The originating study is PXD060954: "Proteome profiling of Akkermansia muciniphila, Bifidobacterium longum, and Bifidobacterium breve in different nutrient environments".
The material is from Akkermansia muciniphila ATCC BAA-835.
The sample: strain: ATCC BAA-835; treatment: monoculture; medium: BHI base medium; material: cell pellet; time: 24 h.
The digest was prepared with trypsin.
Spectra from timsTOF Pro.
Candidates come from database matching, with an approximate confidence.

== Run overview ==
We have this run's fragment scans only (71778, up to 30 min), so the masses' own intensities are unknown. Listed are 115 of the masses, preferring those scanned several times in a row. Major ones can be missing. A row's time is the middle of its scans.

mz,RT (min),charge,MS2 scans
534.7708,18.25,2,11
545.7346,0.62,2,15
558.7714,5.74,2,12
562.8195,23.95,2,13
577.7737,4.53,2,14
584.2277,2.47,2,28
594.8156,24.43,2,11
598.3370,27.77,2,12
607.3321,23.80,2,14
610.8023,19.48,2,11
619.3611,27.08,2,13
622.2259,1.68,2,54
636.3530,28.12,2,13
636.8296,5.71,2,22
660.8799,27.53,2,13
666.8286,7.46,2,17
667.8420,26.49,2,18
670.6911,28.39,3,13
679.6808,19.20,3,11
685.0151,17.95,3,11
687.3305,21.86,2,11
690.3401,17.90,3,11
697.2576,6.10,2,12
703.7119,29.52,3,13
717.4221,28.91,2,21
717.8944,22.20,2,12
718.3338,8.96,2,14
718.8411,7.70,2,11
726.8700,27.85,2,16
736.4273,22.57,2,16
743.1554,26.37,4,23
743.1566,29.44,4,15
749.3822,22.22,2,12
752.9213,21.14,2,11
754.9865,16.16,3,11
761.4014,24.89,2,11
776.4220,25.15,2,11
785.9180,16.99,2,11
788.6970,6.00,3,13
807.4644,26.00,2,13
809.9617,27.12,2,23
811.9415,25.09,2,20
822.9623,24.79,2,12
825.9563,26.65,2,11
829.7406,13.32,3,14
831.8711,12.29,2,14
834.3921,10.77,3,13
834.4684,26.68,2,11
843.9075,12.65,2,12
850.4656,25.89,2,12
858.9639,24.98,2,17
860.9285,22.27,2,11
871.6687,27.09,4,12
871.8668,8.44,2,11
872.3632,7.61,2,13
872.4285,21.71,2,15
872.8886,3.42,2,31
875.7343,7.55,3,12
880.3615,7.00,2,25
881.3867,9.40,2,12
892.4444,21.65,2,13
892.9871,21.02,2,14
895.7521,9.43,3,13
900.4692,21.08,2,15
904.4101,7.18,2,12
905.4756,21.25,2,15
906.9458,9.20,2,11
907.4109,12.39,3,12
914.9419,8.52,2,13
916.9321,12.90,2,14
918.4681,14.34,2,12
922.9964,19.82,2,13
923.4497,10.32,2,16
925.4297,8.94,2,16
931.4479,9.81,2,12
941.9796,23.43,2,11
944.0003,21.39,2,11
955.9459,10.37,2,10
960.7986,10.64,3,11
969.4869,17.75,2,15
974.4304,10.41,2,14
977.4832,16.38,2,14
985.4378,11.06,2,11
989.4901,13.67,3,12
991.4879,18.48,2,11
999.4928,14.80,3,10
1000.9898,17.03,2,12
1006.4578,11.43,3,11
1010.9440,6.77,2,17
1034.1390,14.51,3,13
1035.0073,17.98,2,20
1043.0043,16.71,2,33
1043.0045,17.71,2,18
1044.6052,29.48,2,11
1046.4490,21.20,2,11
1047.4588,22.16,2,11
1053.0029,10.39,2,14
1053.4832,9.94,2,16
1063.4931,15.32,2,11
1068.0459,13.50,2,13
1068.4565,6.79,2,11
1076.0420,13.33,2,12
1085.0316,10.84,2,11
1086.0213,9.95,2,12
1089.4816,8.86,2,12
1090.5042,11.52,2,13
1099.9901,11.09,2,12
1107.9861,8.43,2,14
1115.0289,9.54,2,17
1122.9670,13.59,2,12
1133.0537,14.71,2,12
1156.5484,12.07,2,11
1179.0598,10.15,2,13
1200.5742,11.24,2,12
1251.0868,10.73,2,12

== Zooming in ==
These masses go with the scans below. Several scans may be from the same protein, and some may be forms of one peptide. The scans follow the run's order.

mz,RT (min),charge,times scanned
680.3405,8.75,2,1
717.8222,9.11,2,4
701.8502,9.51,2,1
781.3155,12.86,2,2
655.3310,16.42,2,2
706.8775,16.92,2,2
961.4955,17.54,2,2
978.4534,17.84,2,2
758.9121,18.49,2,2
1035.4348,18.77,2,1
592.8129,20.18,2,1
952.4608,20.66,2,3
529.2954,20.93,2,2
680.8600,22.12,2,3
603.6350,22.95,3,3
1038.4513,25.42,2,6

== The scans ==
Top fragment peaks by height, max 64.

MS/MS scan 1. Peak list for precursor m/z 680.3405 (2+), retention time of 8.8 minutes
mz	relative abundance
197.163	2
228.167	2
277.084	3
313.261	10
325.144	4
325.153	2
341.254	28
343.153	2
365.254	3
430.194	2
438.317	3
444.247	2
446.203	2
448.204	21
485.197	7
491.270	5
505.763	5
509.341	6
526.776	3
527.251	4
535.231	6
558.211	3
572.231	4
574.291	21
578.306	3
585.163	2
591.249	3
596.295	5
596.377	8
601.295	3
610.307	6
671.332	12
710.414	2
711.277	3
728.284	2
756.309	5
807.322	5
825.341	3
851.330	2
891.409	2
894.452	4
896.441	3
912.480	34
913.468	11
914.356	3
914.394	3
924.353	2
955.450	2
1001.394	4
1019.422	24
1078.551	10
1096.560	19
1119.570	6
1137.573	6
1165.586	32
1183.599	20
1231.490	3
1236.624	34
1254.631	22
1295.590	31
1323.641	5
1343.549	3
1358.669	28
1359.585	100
Suggested sequence: KVLPASNDSPSSAS
Match confidence: 0.99
Close rivals: none
Protein: Short-chain dehydrogenase/reductase SDR (Amuc_0363, B2UMZ6)
Peak labels: 1236.62 = b13-H2O; 912.48 = b9; 1165.59 = b12-H2O; 341.25 = b3; 1019.42 = y11; 1254.63 = b13; 448.20 = y5; 1183.60 = b12; 1096.56 = b11; 671.33 = parent-H2O++; 1078.55 = b11-H2O; 313.26 = a3; 596.38 = b6; 485.20 = int. PASND; 509.34 = b5; 535.23 = y6; 894.45 = b9-H2O; 572.23 = int. PASNDS; 710.41 = b7; 430.19 = y5-H2O; 851.33 = y9; 228.17 = b2

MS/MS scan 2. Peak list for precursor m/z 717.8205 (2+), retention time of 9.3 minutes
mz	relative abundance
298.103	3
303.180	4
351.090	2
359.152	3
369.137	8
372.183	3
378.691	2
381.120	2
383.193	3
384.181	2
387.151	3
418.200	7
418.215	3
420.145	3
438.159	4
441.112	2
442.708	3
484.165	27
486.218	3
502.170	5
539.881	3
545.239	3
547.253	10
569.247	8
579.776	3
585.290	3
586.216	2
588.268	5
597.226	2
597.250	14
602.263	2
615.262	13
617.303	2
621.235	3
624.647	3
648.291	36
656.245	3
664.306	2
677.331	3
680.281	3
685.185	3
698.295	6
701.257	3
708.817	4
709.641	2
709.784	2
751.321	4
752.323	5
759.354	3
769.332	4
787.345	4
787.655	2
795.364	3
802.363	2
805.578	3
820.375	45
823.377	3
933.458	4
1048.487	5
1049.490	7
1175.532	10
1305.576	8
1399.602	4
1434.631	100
Suggested sequence: unassigned

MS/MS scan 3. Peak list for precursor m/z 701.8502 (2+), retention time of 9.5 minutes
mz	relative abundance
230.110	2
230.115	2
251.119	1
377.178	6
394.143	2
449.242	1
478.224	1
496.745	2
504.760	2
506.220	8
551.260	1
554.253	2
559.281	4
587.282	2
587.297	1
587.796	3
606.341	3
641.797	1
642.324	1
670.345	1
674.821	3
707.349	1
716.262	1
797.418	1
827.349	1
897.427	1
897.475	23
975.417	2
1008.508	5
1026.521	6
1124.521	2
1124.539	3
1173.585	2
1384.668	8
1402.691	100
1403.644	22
Suggested sequence: TQFEPGHTGTISK
Match confidence: 0.90
Close rivals: none
Protein: NUDIX hydrolase (Amuc_0278, B2UMR4)
Peak labels: 1402.69 = parent; 897.48 = y9; 506.22 = b4; 377.18 = b3; 1026.52 = y10; 1008.51 = y10-H2O; 606.34 = y6; 1173.59 = y11; 504.76 = y10-H2O++; 230.12 = b2; 587.30 = y11++; 478.22 = b9++; 449.24 = y9++; 642.32 = y12-H2O++

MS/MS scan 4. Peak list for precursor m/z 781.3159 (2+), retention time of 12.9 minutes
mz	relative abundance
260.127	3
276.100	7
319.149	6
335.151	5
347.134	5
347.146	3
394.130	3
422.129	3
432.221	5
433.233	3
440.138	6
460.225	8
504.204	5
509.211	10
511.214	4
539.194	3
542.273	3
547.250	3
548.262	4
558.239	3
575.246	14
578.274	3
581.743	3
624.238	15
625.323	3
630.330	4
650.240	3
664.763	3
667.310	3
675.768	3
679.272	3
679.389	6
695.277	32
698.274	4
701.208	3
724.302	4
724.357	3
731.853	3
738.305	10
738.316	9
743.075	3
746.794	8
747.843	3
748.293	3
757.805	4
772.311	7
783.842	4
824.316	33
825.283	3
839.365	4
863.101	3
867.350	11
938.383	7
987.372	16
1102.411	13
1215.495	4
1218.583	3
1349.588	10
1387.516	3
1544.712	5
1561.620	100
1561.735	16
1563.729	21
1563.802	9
Suggested sequence: ASGMLDYEADSSC(cam)R
Match confidence: 0.99
Close rivals: none
Protein: LPS biosynthesis protein-like protein (Amuc_1750, B2UML2)
Peak labels: 1561.62 = parent; 824.32 = y7; 695.28 = y6; 987.37 = y8; 624.24 = y5; 575.25 = b6; 1102.41 = y9; 867.35 = b8; 509.21 = y4; 738.32 = b7; 460.23 = b5; 276.10 = int. SGM; 938.38 = b9; 772.31 = parent-H2O++; 347.13 = b4; 335.15 = y2; 1215.50 = y10; 664.76 = y11-H2O++; 547.25 = a6; 1387.52 = b13

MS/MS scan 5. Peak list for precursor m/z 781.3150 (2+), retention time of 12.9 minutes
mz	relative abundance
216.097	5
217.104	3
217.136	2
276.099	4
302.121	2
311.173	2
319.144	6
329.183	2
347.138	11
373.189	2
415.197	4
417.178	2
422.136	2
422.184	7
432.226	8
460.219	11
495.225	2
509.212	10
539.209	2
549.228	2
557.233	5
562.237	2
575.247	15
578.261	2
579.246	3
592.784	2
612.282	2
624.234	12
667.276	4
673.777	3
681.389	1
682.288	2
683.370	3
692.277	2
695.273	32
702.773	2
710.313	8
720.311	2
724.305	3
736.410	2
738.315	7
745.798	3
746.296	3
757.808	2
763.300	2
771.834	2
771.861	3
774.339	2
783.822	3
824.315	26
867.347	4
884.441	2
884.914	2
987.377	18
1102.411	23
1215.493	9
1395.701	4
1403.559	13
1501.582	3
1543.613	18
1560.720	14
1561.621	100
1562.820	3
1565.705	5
The same precursor as scan 4 and at about the same time. The peaks in common include that scan's b8, y4, y5, y6, y7, y8, y9 and y10.
Suggested sequence: ASGMLDYEADSSC(cam)R
Match confidence: 0.99
Close rivals: none
Protein: LPS biosynthesis protein-like protein (Amuc_1750, B2UML2)
Peak labels: 1561.62 = parent; 695.27 = y6; 824.32 = y7; 1102.41 = y9; 987.38 = y8; 575.25 = b6; 1403.56 = y12; 624.23 = y5; 347.14 = b4; 460.22 = b5; 509.21 = y4; 1215.49 = y10; 432.23 = a5; 710.31 = a7; 738.32 = b7; 422.18 = y3; 319.14 = a4; 557.23 = b6-H2O; 216.10 = b3; 867.35 = b8; 276.10 = int. SGM; 746.30 = y13++ M+1; 745.80 = y13++; 673.78 = y11++; 720.31 = b7-H2O; 417.18 = int. GMLD

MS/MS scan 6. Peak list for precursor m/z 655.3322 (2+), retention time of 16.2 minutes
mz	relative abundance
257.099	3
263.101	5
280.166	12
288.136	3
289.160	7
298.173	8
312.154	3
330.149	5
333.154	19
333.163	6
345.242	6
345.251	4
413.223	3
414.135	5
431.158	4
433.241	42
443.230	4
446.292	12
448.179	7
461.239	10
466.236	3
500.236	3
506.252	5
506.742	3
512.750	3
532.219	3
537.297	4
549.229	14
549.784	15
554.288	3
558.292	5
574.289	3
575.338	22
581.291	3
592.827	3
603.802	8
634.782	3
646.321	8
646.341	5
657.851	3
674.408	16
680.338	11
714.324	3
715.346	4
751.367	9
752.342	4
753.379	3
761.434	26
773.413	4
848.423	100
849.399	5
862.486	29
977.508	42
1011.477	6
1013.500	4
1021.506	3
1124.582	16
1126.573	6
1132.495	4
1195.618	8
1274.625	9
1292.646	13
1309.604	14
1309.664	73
Suggested sequence: NAFDTSVETVVK
Match confidence: 0.99
Close rivals: none
Protein: Short-chain dehydrogenase/reductase SDR (Amuc_0363, B2UMZ6)
Peak labels: 1309.66 = parent; 977.51 = y9; 862.49 = y8; 761.43 = y7; 575.34 = y5; 333.15 = b3; 674.41 = y6; 1124.58 = y10; 549.23 = b5; 446.29 = y4; 1195.62 = y11; 646.32 = parent-H2O++; 448.18 = b4; 345.25 = y3; 431.16 = b4-NH3; 554.29 = y10-NH3++

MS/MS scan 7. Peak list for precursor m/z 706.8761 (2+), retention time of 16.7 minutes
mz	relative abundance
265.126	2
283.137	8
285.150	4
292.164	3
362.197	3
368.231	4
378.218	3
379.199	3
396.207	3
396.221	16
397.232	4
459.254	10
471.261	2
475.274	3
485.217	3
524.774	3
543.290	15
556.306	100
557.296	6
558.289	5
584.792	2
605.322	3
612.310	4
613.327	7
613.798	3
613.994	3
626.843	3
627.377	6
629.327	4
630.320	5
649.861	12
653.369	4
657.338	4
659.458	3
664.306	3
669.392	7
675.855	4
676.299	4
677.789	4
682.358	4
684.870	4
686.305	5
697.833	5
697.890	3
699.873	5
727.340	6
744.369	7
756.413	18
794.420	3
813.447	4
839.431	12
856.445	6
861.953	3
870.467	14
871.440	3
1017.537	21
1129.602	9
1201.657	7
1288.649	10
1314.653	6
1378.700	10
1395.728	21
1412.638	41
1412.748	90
Suggested sequence: NPALFNSLPPSQK
Match confidence: 0.99
Close rivals: none
Protein: Lipoprotein (CXU09_04985, A0AAP8NM83)
Peak labels: 556.31 = y5; 1412.75 = parent; 1017.54 = y9; 756.41 = y7; 396.22 = b4; 543.29 = b5; 870.47 = y8; 649.86 = y12++; 839.43 = b8-H2O; 459.25 = y4; 283.14 = b3; 1201.66 = y11; 744.37 = b7; 669.39 = y6; 727.34 = b7-NH3; 557.30 = y10-NH3++; 630.32 = int. PALFNS; 368.23 = a4; 657.34 = b6; 362.20 = y3; 379.20 = b4-NH3; 378.22 = b4-H2O; 265.13 = b3-H2O

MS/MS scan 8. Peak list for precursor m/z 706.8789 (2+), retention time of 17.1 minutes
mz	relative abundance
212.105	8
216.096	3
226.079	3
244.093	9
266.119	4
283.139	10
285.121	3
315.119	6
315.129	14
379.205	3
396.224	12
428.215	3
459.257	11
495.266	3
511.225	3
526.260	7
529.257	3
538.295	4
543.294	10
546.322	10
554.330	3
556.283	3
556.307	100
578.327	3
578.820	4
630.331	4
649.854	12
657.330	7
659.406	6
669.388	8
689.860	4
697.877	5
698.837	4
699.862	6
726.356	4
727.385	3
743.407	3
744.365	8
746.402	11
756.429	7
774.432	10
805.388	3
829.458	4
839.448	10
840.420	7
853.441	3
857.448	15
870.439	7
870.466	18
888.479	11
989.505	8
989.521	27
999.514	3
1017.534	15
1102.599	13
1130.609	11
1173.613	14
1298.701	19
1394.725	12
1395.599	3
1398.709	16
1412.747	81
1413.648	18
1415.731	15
Same precursor as scan 7 and at about the same time. Shared peaks include that scan's b7, y4, y5, y6, y7, y8, y9 and y12++.
Suggested sequence: NPALFNSLPPSQK
Match confidence: 0.99
Close rivals: none
Protein: Lipoprotein (CXU09_04985, A0AAP8NM83)
Peak labels: 556.31 = y5; 1412.75 = parent; 1298.70 = y12; 870.47 = y8; 1017.53 = y9; 857.45 = b8; 396.22 = b4; 649.85 = y12++; 459.26 = y4; 1130.61 = y10; 283.14 = b3; 839.45 = b8-H2O; 543.29 = b5; 669.39 = y6; 744.37 = b7; 212.11 = b2; 657.33 = b6; 756.43 = y7; 840.42 = b8-NH3; 526.26 = b5-NH3; 697.88 = parent-H2O++; 829.46 = a8; 266.12 = b3-NH3; 538.30 = y5-H2O; 726.36 = b7-H2O; 853.44 = y8-NH3; 216.10 = int. SQ; 999.51 = y9-H2O

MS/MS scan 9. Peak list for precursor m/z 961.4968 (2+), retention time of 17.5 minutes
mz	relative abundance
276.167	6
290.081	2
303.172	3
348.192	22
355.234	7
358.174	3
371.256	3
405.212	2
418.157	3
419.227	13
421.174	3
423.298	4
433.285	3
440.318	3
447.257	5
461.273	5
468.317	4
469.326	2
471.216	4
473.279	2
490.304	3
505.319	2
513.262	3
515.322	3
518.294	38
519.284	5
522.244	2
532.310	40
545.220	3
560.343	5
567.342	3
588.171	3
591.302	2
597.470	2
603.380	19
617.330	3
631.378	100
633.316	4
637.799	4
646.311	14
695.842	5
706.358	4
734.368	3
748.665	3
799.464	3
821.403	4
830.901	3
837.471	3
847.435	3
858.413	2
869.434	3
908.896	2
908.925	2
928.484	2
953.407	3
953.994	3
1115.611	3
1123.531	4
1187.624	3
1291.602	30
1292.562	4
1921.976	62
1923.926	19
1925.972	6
Suggested sequence: IAYLAVPASSQSTDLETR
Match confidence: 0.99
Close rivals: none
Protein: ABC-2 type transporter (Amuc_1380, B2UKT1)
Peak labels: 631.38 = b6; 1921.98 = parent; 532.31 = b5; 518.29 = y4; 1291.60 = y12; 348.19 = b3; 646.31 = y12++; 419.23 = int. AYLA; 276.17 = y2; 447.26 = int. YLAV; 695.84 = y13++; 461.27 = b4; 1123.53 = y10; 471.22 = int. PASSQ; 633.32 = y5; 821.40 = y7; 637.80 = y12-NH3++; 869.43 = y16++; 734.37 = y6; 799.46 = b8; 405.21 = y3

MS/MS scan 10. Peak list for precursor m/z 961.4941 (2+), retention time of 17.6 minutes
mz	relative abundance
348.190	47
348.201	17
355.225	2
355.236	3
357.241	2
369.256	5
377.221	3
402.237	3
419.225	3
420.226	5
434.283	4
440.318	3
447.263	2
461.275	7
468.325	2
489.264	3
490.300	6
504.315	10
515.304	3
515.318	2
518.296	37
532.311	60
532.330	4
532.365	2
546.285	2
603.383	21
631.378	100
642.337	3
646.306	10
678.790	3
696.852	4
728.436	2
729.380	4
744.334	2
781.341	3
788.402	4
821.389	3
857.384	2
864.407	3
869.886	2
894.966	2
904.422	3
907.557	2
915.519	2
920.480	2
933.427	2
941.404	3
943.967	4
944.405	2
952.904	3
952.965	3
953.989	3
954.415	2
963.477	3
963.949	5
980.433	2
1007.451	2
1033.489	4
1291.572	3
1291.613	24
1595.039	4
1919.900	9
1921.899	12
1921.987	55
The same precursor as scan 9 and at about the same time. The peaks in common include scan 9's b3, b4, b5, b6, y4, y7, y12 and y12++.
Suggested sequence: IAYLAVPASSQSTDLETR
Match confidence: 0.90
Close rivals: none
Protein: ABC-2 type transporter (Amuc_1380, B2UKT1)
Peak labels: 631.38 = b6; 532.31 = b5; 1921.99 = parent; 348.19 = b3; 518.30 = y4; 1291.61 = y12; 603.38 = a6; 504.32 = a5; 646.31 = y12++; 461.28 = b4; 419.23 = int. AYLA; 821.39 = y7; 728.44 = b7

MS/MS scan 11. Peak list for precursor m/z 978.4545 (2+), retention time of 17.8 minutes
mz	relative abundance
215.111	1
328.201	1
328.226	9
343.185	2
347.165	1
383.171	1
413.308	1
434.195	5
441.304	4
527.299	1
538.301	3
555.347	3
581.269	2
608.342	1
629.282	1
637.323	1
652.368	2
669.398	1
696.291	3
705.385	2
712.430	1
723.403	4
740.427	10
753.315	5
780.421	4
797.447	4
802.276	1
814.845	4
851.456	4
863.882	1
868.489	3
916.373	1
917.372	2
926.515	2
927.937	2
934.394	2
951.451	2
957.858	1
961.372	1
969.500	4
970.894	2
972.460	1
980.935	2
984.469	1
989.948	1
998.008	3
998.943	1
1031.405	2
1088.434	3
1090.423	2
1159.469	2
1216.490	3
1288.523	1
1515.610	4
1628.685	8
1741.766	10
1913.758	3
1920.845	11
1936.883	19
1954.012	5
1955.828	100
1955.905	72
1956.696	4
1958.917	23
Suggested sequence: TLLINNAGAGDYGDFSDGR
Match confidence: 0.99
Close rivals: none
Protein: Short-chain dehydrogenase/reductase SDR (Amuc_0363, B2UMZ6)
Peak labels: 1955.91 = parent; 1741.77 = y17; 740.43 = b7; 328.23 = b3; 1628.69 = y16; 753.32 = y7; 434.20 = y4; 1515.61 = y15; 723.40 = b7-NH3; 814.85 = y16++; 441.30 = b4; 780.42 = b8-NH3; 851.46 = b9-NH3; 797.45 = b8; 696.29 = y6; 1216.49 = y12; 1088.43 = y10; 555.35 = b5; 868.49 = b9; 927.94 = y18++; 1031.41 = y9; 652.37 = b6-NH3; 1159.47 = y11; 581.27 = y5; 413.31 = a4; 347.17 = y3; 669.40 = b6; 916.37 = y8; 215.11 = y2-NH3; 712.43 = a7

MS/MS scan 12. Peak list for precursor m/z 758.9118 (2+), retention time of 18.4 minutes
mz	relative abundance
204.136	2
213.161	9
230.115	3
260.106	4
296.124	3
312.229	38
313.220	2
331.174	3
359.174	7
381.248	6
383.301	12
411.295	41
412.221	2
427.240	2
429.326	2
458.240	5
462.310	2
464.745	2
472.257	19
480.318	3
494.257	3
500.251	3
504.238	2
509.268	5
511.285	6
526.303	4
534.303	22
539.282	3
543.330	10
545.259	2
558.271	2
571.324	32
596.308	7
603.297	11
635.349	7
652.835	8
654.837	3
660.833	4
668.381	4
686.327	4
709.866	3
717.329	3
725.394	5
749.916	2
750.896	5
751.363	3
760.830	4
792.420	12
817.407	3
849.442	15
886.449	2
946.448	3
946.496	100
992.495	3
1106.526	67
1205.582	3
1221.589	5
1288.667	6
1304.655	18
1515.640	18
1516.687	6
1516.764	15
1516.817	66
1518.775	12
Suggested sequence: VLVVC(cam)PGPVSTGFGK
Match confidence: 0.99
Close rivals: none
Protein: Short-chain dehydrogenase/reductase SDR (Amuc_0363, B2UMZ6)
Peak labels: 946.50 = y10; 1106.53 = y11; 1516.82 = parent; 411.30 = b4; 312.23 = b3; 571.32 = b5; 472.26 = int. LVVC(cam); 1304.66 = y13; 849.44 = y9; 383.30 = a4; 792.42 = y8; 603.30 = y12++; 543.33 = a5; 213.16 = b2; 652.84 = y13++; 359.17 = int. VVC(cam); 596.31 = y6; 509.27 = y5; 725.39 = b7; 260.11 = int. VC(cam); 668.38 = b6; 1205.58 = y12; 539.28 = int. PGPVST; 204.14 = y2; 749.92 = parent-H2O++; 464.75 = y10-H2O++; 545.26 = y11-NH3++

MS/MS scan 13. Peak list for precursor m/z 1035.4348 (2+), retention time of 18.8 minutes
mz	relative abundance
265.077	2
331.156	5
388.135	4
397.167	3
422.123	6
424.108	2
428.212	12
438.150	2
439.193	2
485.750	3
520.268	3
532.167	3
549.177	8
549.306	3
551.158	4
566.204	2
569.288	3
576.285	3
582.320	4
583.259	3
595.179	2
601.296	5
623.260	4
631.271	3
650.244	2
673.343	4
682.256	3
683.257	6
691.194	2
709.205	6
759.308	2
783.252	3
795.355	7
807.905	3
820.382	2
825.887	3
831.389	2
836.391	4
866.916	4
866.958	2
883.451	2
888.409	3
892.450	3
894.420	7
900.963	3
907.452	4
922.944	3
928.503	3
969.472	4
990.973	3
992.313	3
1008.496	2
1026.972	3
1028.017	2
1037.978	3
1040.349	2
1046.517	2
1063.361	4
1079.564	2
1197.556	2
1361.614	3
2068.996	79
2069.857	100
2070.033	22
Suggested sequence: C(cam)MEQC(cam)PDAALVLSDSMDK
Match confidence: 0.90
Close rivals: none
Protein: PfkB domain protein (Amuc_1917, B2UNL4)
Peak labels: 2069.86 = parent; 549.18 = b4; 795.36 = y7; 894.42 = y8; 709.21 = b5; 1063.36 = b9; 992.31 = b8; 691.19 = b5-H2O

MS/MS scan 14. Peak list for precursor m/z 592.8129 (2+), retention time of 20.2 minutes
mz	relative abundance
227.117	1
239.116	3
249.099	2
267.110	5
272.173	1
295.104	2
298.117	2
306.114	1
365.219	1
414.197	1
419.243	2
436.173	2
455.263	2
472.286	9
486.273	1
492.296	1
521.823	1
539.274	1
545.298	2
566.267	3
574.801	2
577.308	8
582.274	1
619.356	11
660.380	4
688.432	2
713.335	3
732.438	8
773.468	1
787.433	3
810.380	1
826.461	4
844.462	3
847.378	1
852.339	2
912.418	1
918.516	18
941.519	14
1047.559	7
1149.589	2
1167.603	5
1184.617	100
Suggested sequence: HEWLFPLSR
Match confidence: 0.99
Close rivals: none
Protein: LPS biosynthesis protein-like protein (Amuc_1750, B2UML2)
Peak labels: 1184.62 = parent; 918.52 = y7; 619.36 = y5; 472.29 = y4; 732.44 = y6; 1047.56 = y8; 267.11 = b2; 713.34 = b5; 239.12 = a2; 566.27 = b4; 249.10 = b2-H2O; 455.26 = y4-NH3; 810.38 = b6

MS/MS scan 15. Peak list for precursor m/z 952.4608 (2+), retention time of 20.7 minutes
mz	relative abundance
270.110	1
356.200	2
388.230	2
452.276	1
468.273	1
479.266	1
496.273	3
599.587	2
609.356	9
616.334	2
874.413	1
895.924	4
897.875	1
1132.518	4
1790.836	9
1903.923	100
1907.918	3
Suggested sequence: LPGDLIYEEEELDAAAR
Match confidence: 0.90
Close rivals: none
Protein: NUDIX hydrolase (Amuc_0278, B2UMR4)
Peak labels: 1903.92 = parent; 609.36 = b6; 1790.84 = y16; 895.92 = y16++; 1132.52 = y10; 496.27 = b5; 616.33 = y6; 388.23 = y4; 874.41 = y8

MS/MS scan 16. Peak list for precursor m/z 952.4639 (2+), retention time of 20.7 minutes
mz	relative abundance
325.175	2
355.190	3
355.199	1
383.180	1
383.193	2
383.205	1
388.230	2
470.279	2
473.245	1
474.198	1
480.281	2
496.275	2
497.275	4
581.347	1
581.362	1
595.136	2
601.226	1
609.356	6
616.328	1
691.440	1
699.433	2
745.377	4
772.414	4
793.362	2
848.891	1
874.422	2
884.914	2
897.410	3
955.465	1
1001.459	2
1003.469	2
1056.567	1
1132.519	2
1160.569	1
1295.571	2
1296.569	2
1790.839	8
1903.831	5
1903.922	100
The same precursor as scan 15 and at about the same time. The peaks in common include that scan's b5, b6, y4, y8, y10 and y16.
Suggested sequence: LPGDLIYEEEELDAAAR
Match confidence: 0.99
Close rivals: none
Protein: NUDIX hydrolase (Amuc_0278, B2UMR4)
Peak labels: 1903.92 = parent; 1790.84 = y16; 609.36 = b6; 772.41 = b7; 745.38 = y7; 1296.57 = y11 M+1; 1295.57 = y11; 383.19 = b4; 388.23 = y4; 1003.47 = y9; 1132.52 = y10; 496.28 = b5; 874.42 = y8; 355.20 = a4; 581.36 = a6

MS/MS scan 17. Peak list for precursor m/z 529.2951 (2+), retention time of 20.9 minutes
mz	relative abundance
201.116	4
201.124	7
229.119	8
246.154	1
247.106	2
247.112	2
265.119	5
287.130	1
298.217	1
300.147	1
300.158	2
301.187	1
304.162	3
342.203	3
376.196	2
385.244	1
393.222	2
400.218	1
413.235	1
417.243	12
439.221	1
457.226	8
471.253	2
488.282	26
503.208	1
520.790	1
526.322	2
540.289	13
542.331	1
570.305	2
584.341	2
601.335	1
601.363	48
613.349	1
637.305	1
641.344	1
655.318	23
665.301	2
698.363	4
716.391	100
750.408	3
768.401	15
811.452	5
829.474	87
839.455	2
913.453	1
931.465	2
Suggested sequence: DIIDLALER
Match confidence: 0.99
Close rivals: none
Protein: NUDIX hydrolase (Amuc_0278, B2UMR4)
Peak labels: 716.39 = y6; 829.47 = y7; 601.36 = y5; 488.28 = y4; 417.24 = y3; 457.23 = b4; 229.12 = b2; 201.12 = a2; 811.45 = y7-H2O; 342.20 = b3; 304.16 = y2; 471.25 = y4-NH3; 570.31 = b5; 584.34 = y5-NH3; 413.24 = int. IDLA; 301.19 = y5++; 520.79 = parent-NH3++; 439.22 = b4-H2O; 613.35 = a6; 641.34 = b6; 287.13 = y2-NH3; 400.22 = y3-NH3

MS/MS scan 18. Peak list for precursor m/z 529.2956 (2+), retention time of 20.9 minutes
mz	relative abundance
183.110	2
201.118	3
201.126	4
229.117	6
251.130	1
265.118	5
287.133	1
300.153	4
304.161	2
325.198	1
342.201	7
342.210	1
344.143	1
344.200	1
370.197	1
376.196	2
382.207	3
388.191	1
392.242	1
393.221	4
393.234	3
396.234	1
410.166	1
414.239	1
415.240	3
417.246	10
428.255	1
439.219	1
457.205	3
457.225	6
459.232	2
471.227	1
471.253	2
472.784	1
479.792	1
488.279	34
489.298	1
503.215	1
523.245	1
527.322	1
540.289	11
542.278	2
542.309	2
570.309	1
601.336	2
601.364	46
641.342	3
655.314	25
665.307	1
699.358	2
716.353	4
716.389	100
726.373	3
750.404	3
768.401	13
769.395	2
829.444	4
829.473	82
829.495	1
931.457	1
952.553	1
The same precursor as scan 17 and at about the same time. Recurring here: that scan's b5, b6, y2, y3, y4, y5, y6 and y7.
Suggested sequence: DIIDLALER
Match confidence: 0.99
Close rivals: none
Protein: NUDIX hydrolase (Amuc_0278, B2UMR4)
Peak labels: 716.39 = y6; 829.47 = y7; 601.36 = y5; 488.28 = y4; 417.25 = y3; 342.20 = b3; 457.23 = b4; 229.12 = b2; 300.15 = int. DLA; 641.34 = b6; 415.24 = y7++; 304.16 = y2; 699.36 = y6-NH3; 471.25 = y4-NH3; 439.22 = b4-H2O; 287.13 = y2-NH3; 570.31 = b5

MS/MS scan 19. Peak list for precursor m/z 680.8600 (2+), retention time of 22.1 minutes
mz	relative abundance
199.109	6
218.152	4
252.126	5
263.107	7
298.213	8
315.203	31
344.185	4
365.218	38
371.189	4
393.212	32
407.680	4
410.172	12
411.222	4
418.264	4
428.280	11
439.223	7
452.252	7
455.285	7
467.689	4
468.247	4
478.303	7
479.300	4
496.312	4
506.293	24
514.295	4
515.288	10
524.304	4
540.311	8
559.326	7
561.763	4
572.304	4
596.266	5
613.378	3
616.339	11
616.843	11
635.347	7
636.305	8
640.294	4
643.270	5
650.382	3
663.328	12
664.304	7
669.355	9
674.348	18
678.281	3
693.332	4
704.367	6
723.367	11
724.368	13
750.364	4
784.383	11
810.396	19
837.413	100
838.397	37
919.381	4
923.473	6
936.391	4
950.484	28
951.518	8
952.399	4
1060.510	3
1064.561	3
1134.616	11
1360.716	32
Suggested sequence: EPALIYDMLPAK
Match confidence: 0.99
Close rivals: none
Protein: NUDIX hydrolase (Amuc_0278, B2UMR4)
Peak labels: 837.41 = y7; 1360.72 = parent; 393.21 = b4-H2O; 315.20 = y3; 950.48 = y8; 506.29 = b5-H2O; 674.35 = y6; 616.84 = y11++ M+1; 616.34 = y11++; 784.38 = b7-H2O; 428.28 = y4; 1134.62 = y10; 669.36 = b6-H2O; 559.33 = y5; 199.11 = a2; 496.31 = a5; 411.22 = b4; 524.30 = b5; 218.15 = y2
Likely interfering peptide: LAILLDPSSSAFK, 2+, precursor 681.38. Ions: 298.21 = b3; 365.22 = y3; 723.37 = y7; 1064.56 = y10

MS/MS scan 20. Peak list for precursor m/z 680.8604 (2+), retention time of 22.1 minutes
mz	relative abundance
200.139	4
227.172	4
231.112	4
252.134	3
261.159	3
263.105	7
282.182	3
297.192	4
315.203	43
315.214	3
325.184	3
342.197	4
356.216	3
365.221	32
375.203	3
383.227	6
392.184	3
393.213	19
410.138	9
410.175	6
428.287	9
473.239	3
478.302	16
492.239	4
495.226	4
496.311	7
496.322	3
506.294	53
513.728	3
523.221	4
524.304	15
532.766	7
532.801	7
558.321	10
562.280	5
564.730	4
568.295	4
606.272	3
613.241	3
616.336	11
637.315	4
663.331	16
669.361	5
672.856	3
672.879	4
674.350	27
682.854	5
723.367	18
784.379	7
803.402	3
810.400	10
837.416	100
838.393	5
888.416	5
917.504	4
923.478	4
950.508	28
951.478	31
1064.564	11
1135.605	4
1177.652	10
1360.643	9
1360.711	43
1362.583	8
The same precursor as scan 19 and at about the same time. Shared peaks include that scan's b5, y3, y4, y6, y7 and y11++.
Suggested sequence: EPALIYDMLPAK
Match confidence: 0.99
Close rivals: none
Protein: NUDIX hydrolase (Amuc_0278, B2UMR4)
Peak labels: 837.42 = y7; 506.29 = b5-H2O; 315.20 = y3; 1360.71 = parent; 950.51 = y8; 674.35 = y6; 393.21 = b4-H2O; 524.30 = b5; 616.34 = y11++; 410.14 = int. YDM; 428.29 = y4; 496.31 = a5; 784.38 = b7-H2O; 669.36 = b6-H2O; 523.22 = int. IYDM; 200.14 = y2-H2O; 297.19 = y3-H2O; 282.18 = int. PAL
Likely interfering peptide: LAILLDPSSSAFK, 2+, precursor 681.38. Ions: 365.22 = y3; 723.37 = y7; 838.39 = y8; 951.48 = y9; 1064.56 = y10; 1177.65 = y11

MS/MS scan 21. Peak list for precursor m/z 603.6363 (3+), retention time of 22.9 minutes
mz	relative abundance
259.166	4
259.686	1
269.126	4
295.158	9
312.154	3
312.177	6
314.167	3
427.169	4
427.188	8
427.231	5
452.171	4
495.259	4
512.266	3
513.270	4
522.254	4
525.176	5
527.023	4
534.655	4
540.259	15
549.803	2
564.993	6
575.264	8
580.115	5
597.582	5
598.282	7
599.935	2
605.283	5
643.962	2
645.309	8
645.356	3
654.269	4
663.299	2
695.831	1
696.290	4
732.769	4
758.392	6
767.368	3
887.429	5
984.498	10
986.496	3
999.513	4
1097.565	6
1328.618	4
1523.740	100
Suggested sequence: WVPVDDLPELAFDHR
Match confidence: 0.99
Close rivals: none
Protein: NUDIX hydrolase (Amuc_0278, B2UMR4)
Peak labels: 1523.74 = y13; 645.31 = y5; 598.28 = y10-NH3++; 312.18 = y2; 758.39 = y6; 1097.57 = y9; 887.43 = y7; 312.15 = int. PVD; 314.17 = int. ELA

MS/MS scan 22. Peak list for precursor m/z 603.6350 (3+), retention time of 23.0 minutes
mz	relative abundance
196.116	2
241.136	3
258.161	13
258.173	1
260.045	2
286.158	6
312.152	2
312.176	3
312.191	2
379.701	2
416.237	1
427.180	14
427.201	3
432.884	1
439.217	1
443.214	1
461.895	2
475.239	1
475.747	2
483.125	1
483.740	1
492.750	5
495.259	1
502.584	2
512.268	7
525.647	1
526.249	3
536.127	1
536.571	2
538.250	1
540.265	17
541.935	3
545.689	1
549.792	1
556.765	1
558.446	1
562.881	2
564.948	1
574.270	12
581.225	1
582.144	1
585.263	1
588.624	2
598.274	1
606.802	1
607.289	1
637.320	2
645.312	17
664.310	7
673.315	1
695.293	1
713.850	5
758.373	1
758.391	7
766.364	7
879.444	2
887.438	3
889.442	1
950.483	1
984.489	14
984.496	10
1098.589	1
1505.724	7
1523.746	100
Same precursor as scan 21 and at about the same time. The peaks in common include that scan's y2, y5, y6, y7 and y13.
Suggested sequence: WVPVDDLPELAFDHR
Match confidence: 0.99
Close rivals: none
Protein: NUDIX hydrolase (Amuc_0278, B2UMR4)
Peak labels: 1523.75 = y13; 540.27 = int. PVDDL; 645.31 = y5; 427.18 = int. PVDD; 984.49 = y8; 258.16 = a2; 574.27 = y4; 1505.72 = y13-H2O; 664.31 = y11++; 758.39 = y6; 286.16 = b2; 713.85 = y12++; 492.75 = y8++; 427.20 = y3; 887.44 = y7; 312.18 = y2; 637.32 = int. PVDDLP; 379.70 = y6++; 312.15 = int. PVD; 606.80 = y10++; 483.74 = y8-H2O++; 673.32 = int. PELAFD; 443.21 = int. VDDL

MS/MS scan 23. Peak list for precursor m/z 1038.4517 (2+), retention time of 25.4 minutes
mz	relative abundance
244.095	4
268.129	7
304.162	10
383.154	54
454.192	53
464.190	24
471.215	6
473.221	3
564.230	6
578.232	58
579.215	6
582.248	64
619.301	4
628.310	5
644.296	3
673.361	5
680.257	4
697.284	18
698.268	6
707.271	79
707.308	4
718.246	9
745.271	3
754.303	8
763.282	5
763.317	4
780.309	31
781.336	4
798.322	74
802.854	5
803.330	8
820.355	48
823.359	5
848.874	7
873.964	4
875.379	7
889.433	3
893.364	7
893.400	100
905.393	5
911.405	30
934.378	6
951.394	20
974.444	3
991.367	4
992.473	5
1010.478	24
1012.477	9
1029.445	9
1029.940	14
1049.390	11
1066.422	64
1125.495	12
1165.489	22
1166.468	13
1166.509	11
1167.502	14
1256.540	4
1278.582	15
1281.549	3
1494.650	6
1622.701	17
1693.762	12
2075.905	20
Suggested sequence: no reliable match

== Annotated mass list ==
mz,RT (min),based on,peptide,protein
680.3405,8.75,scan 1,KVLPASNDSPSSAS,Short-chain dehydrogenase/reductase SDR (B2UMZ6)
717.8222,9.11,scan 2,unknown,-
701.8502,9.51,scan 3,TQFEPGHTGTISK,NUDIX hydrolase (B2UMR4)
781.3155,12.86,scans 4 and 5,ASGMLDYEADSSC(cam)R,LPS biosynthesis protein-like protein (B2UML2)
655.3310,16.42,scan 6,NAFDTSVETVVK,Short-chain dehydrogenase/reductase SDR (B2UMZ6)
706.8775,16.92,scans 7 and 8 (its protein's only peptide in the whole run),NPALFNSLPPSQK,Lipoprotein (A0AAP8NM83) (rests on one peptide)
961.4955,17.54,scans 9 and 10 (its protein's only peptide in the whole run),IAYLAVPASSQSTDLETR,ABC-2 type transporter (B2UKT1) (rests on one peptide)
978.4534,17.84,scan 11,TLLINNAGAGDYGDFSDGR,Short-chain dehydrogenase/reductase SDR (B2UMZ6)
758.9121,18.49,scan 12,VLVVC(cam)PGPVSTGFGK,Short-chain dehydrogenase/reductase SDR (B2UMZ6)
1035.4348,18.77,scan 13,C(cam)MEQC(cam)PDAALVLSDSMDK,PfkB domain protein (B2UNL4)
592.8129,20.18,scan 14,HEWLFPLSR,LPS biosynthesis protein-like protein (B2UML2)
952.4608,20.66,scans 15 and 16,LPGDLIYEEEELDAAAR,NUDIX hydrolase (B2UMR4)
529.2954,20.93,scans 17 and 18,DIIDLALER,NUDIX hydrolase (B2UMR4)
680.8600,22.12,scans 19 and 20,EPALIYDMLPAK,NUDIX hydrolase (B2UMR4)
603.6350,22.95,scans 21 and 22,WVPVDDLPELAFDHR,NUDIX hydrolase (B2UMR4)
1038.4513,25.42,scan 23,unknown,-

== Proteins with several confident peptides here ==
- Scans 1, 6, 11 and 12: 4 peptides of Short-chain dehydrogenase/reductase SDR (Amuc_0363, B2UMZ6). These scans cover residues 89-107, 183-197, 213-224 and 268-281 of its 281 residues.
- Scans 3, 15, 16, 17, 18, 19, 20, 21 and 22: 5 peptides of NUDIX hydrolase (Amuc_0278, B2UMR4). These scans cover residues 32-61, 133-156 and 164-175 of its 240 residues.
- Scans 4, 5 and 14: 2 peptides of LPS biosynthesis protein-like protein (Amuc_1750, B2UML2). These scans cover residues 207-220 and 268-276 of its 338 residues.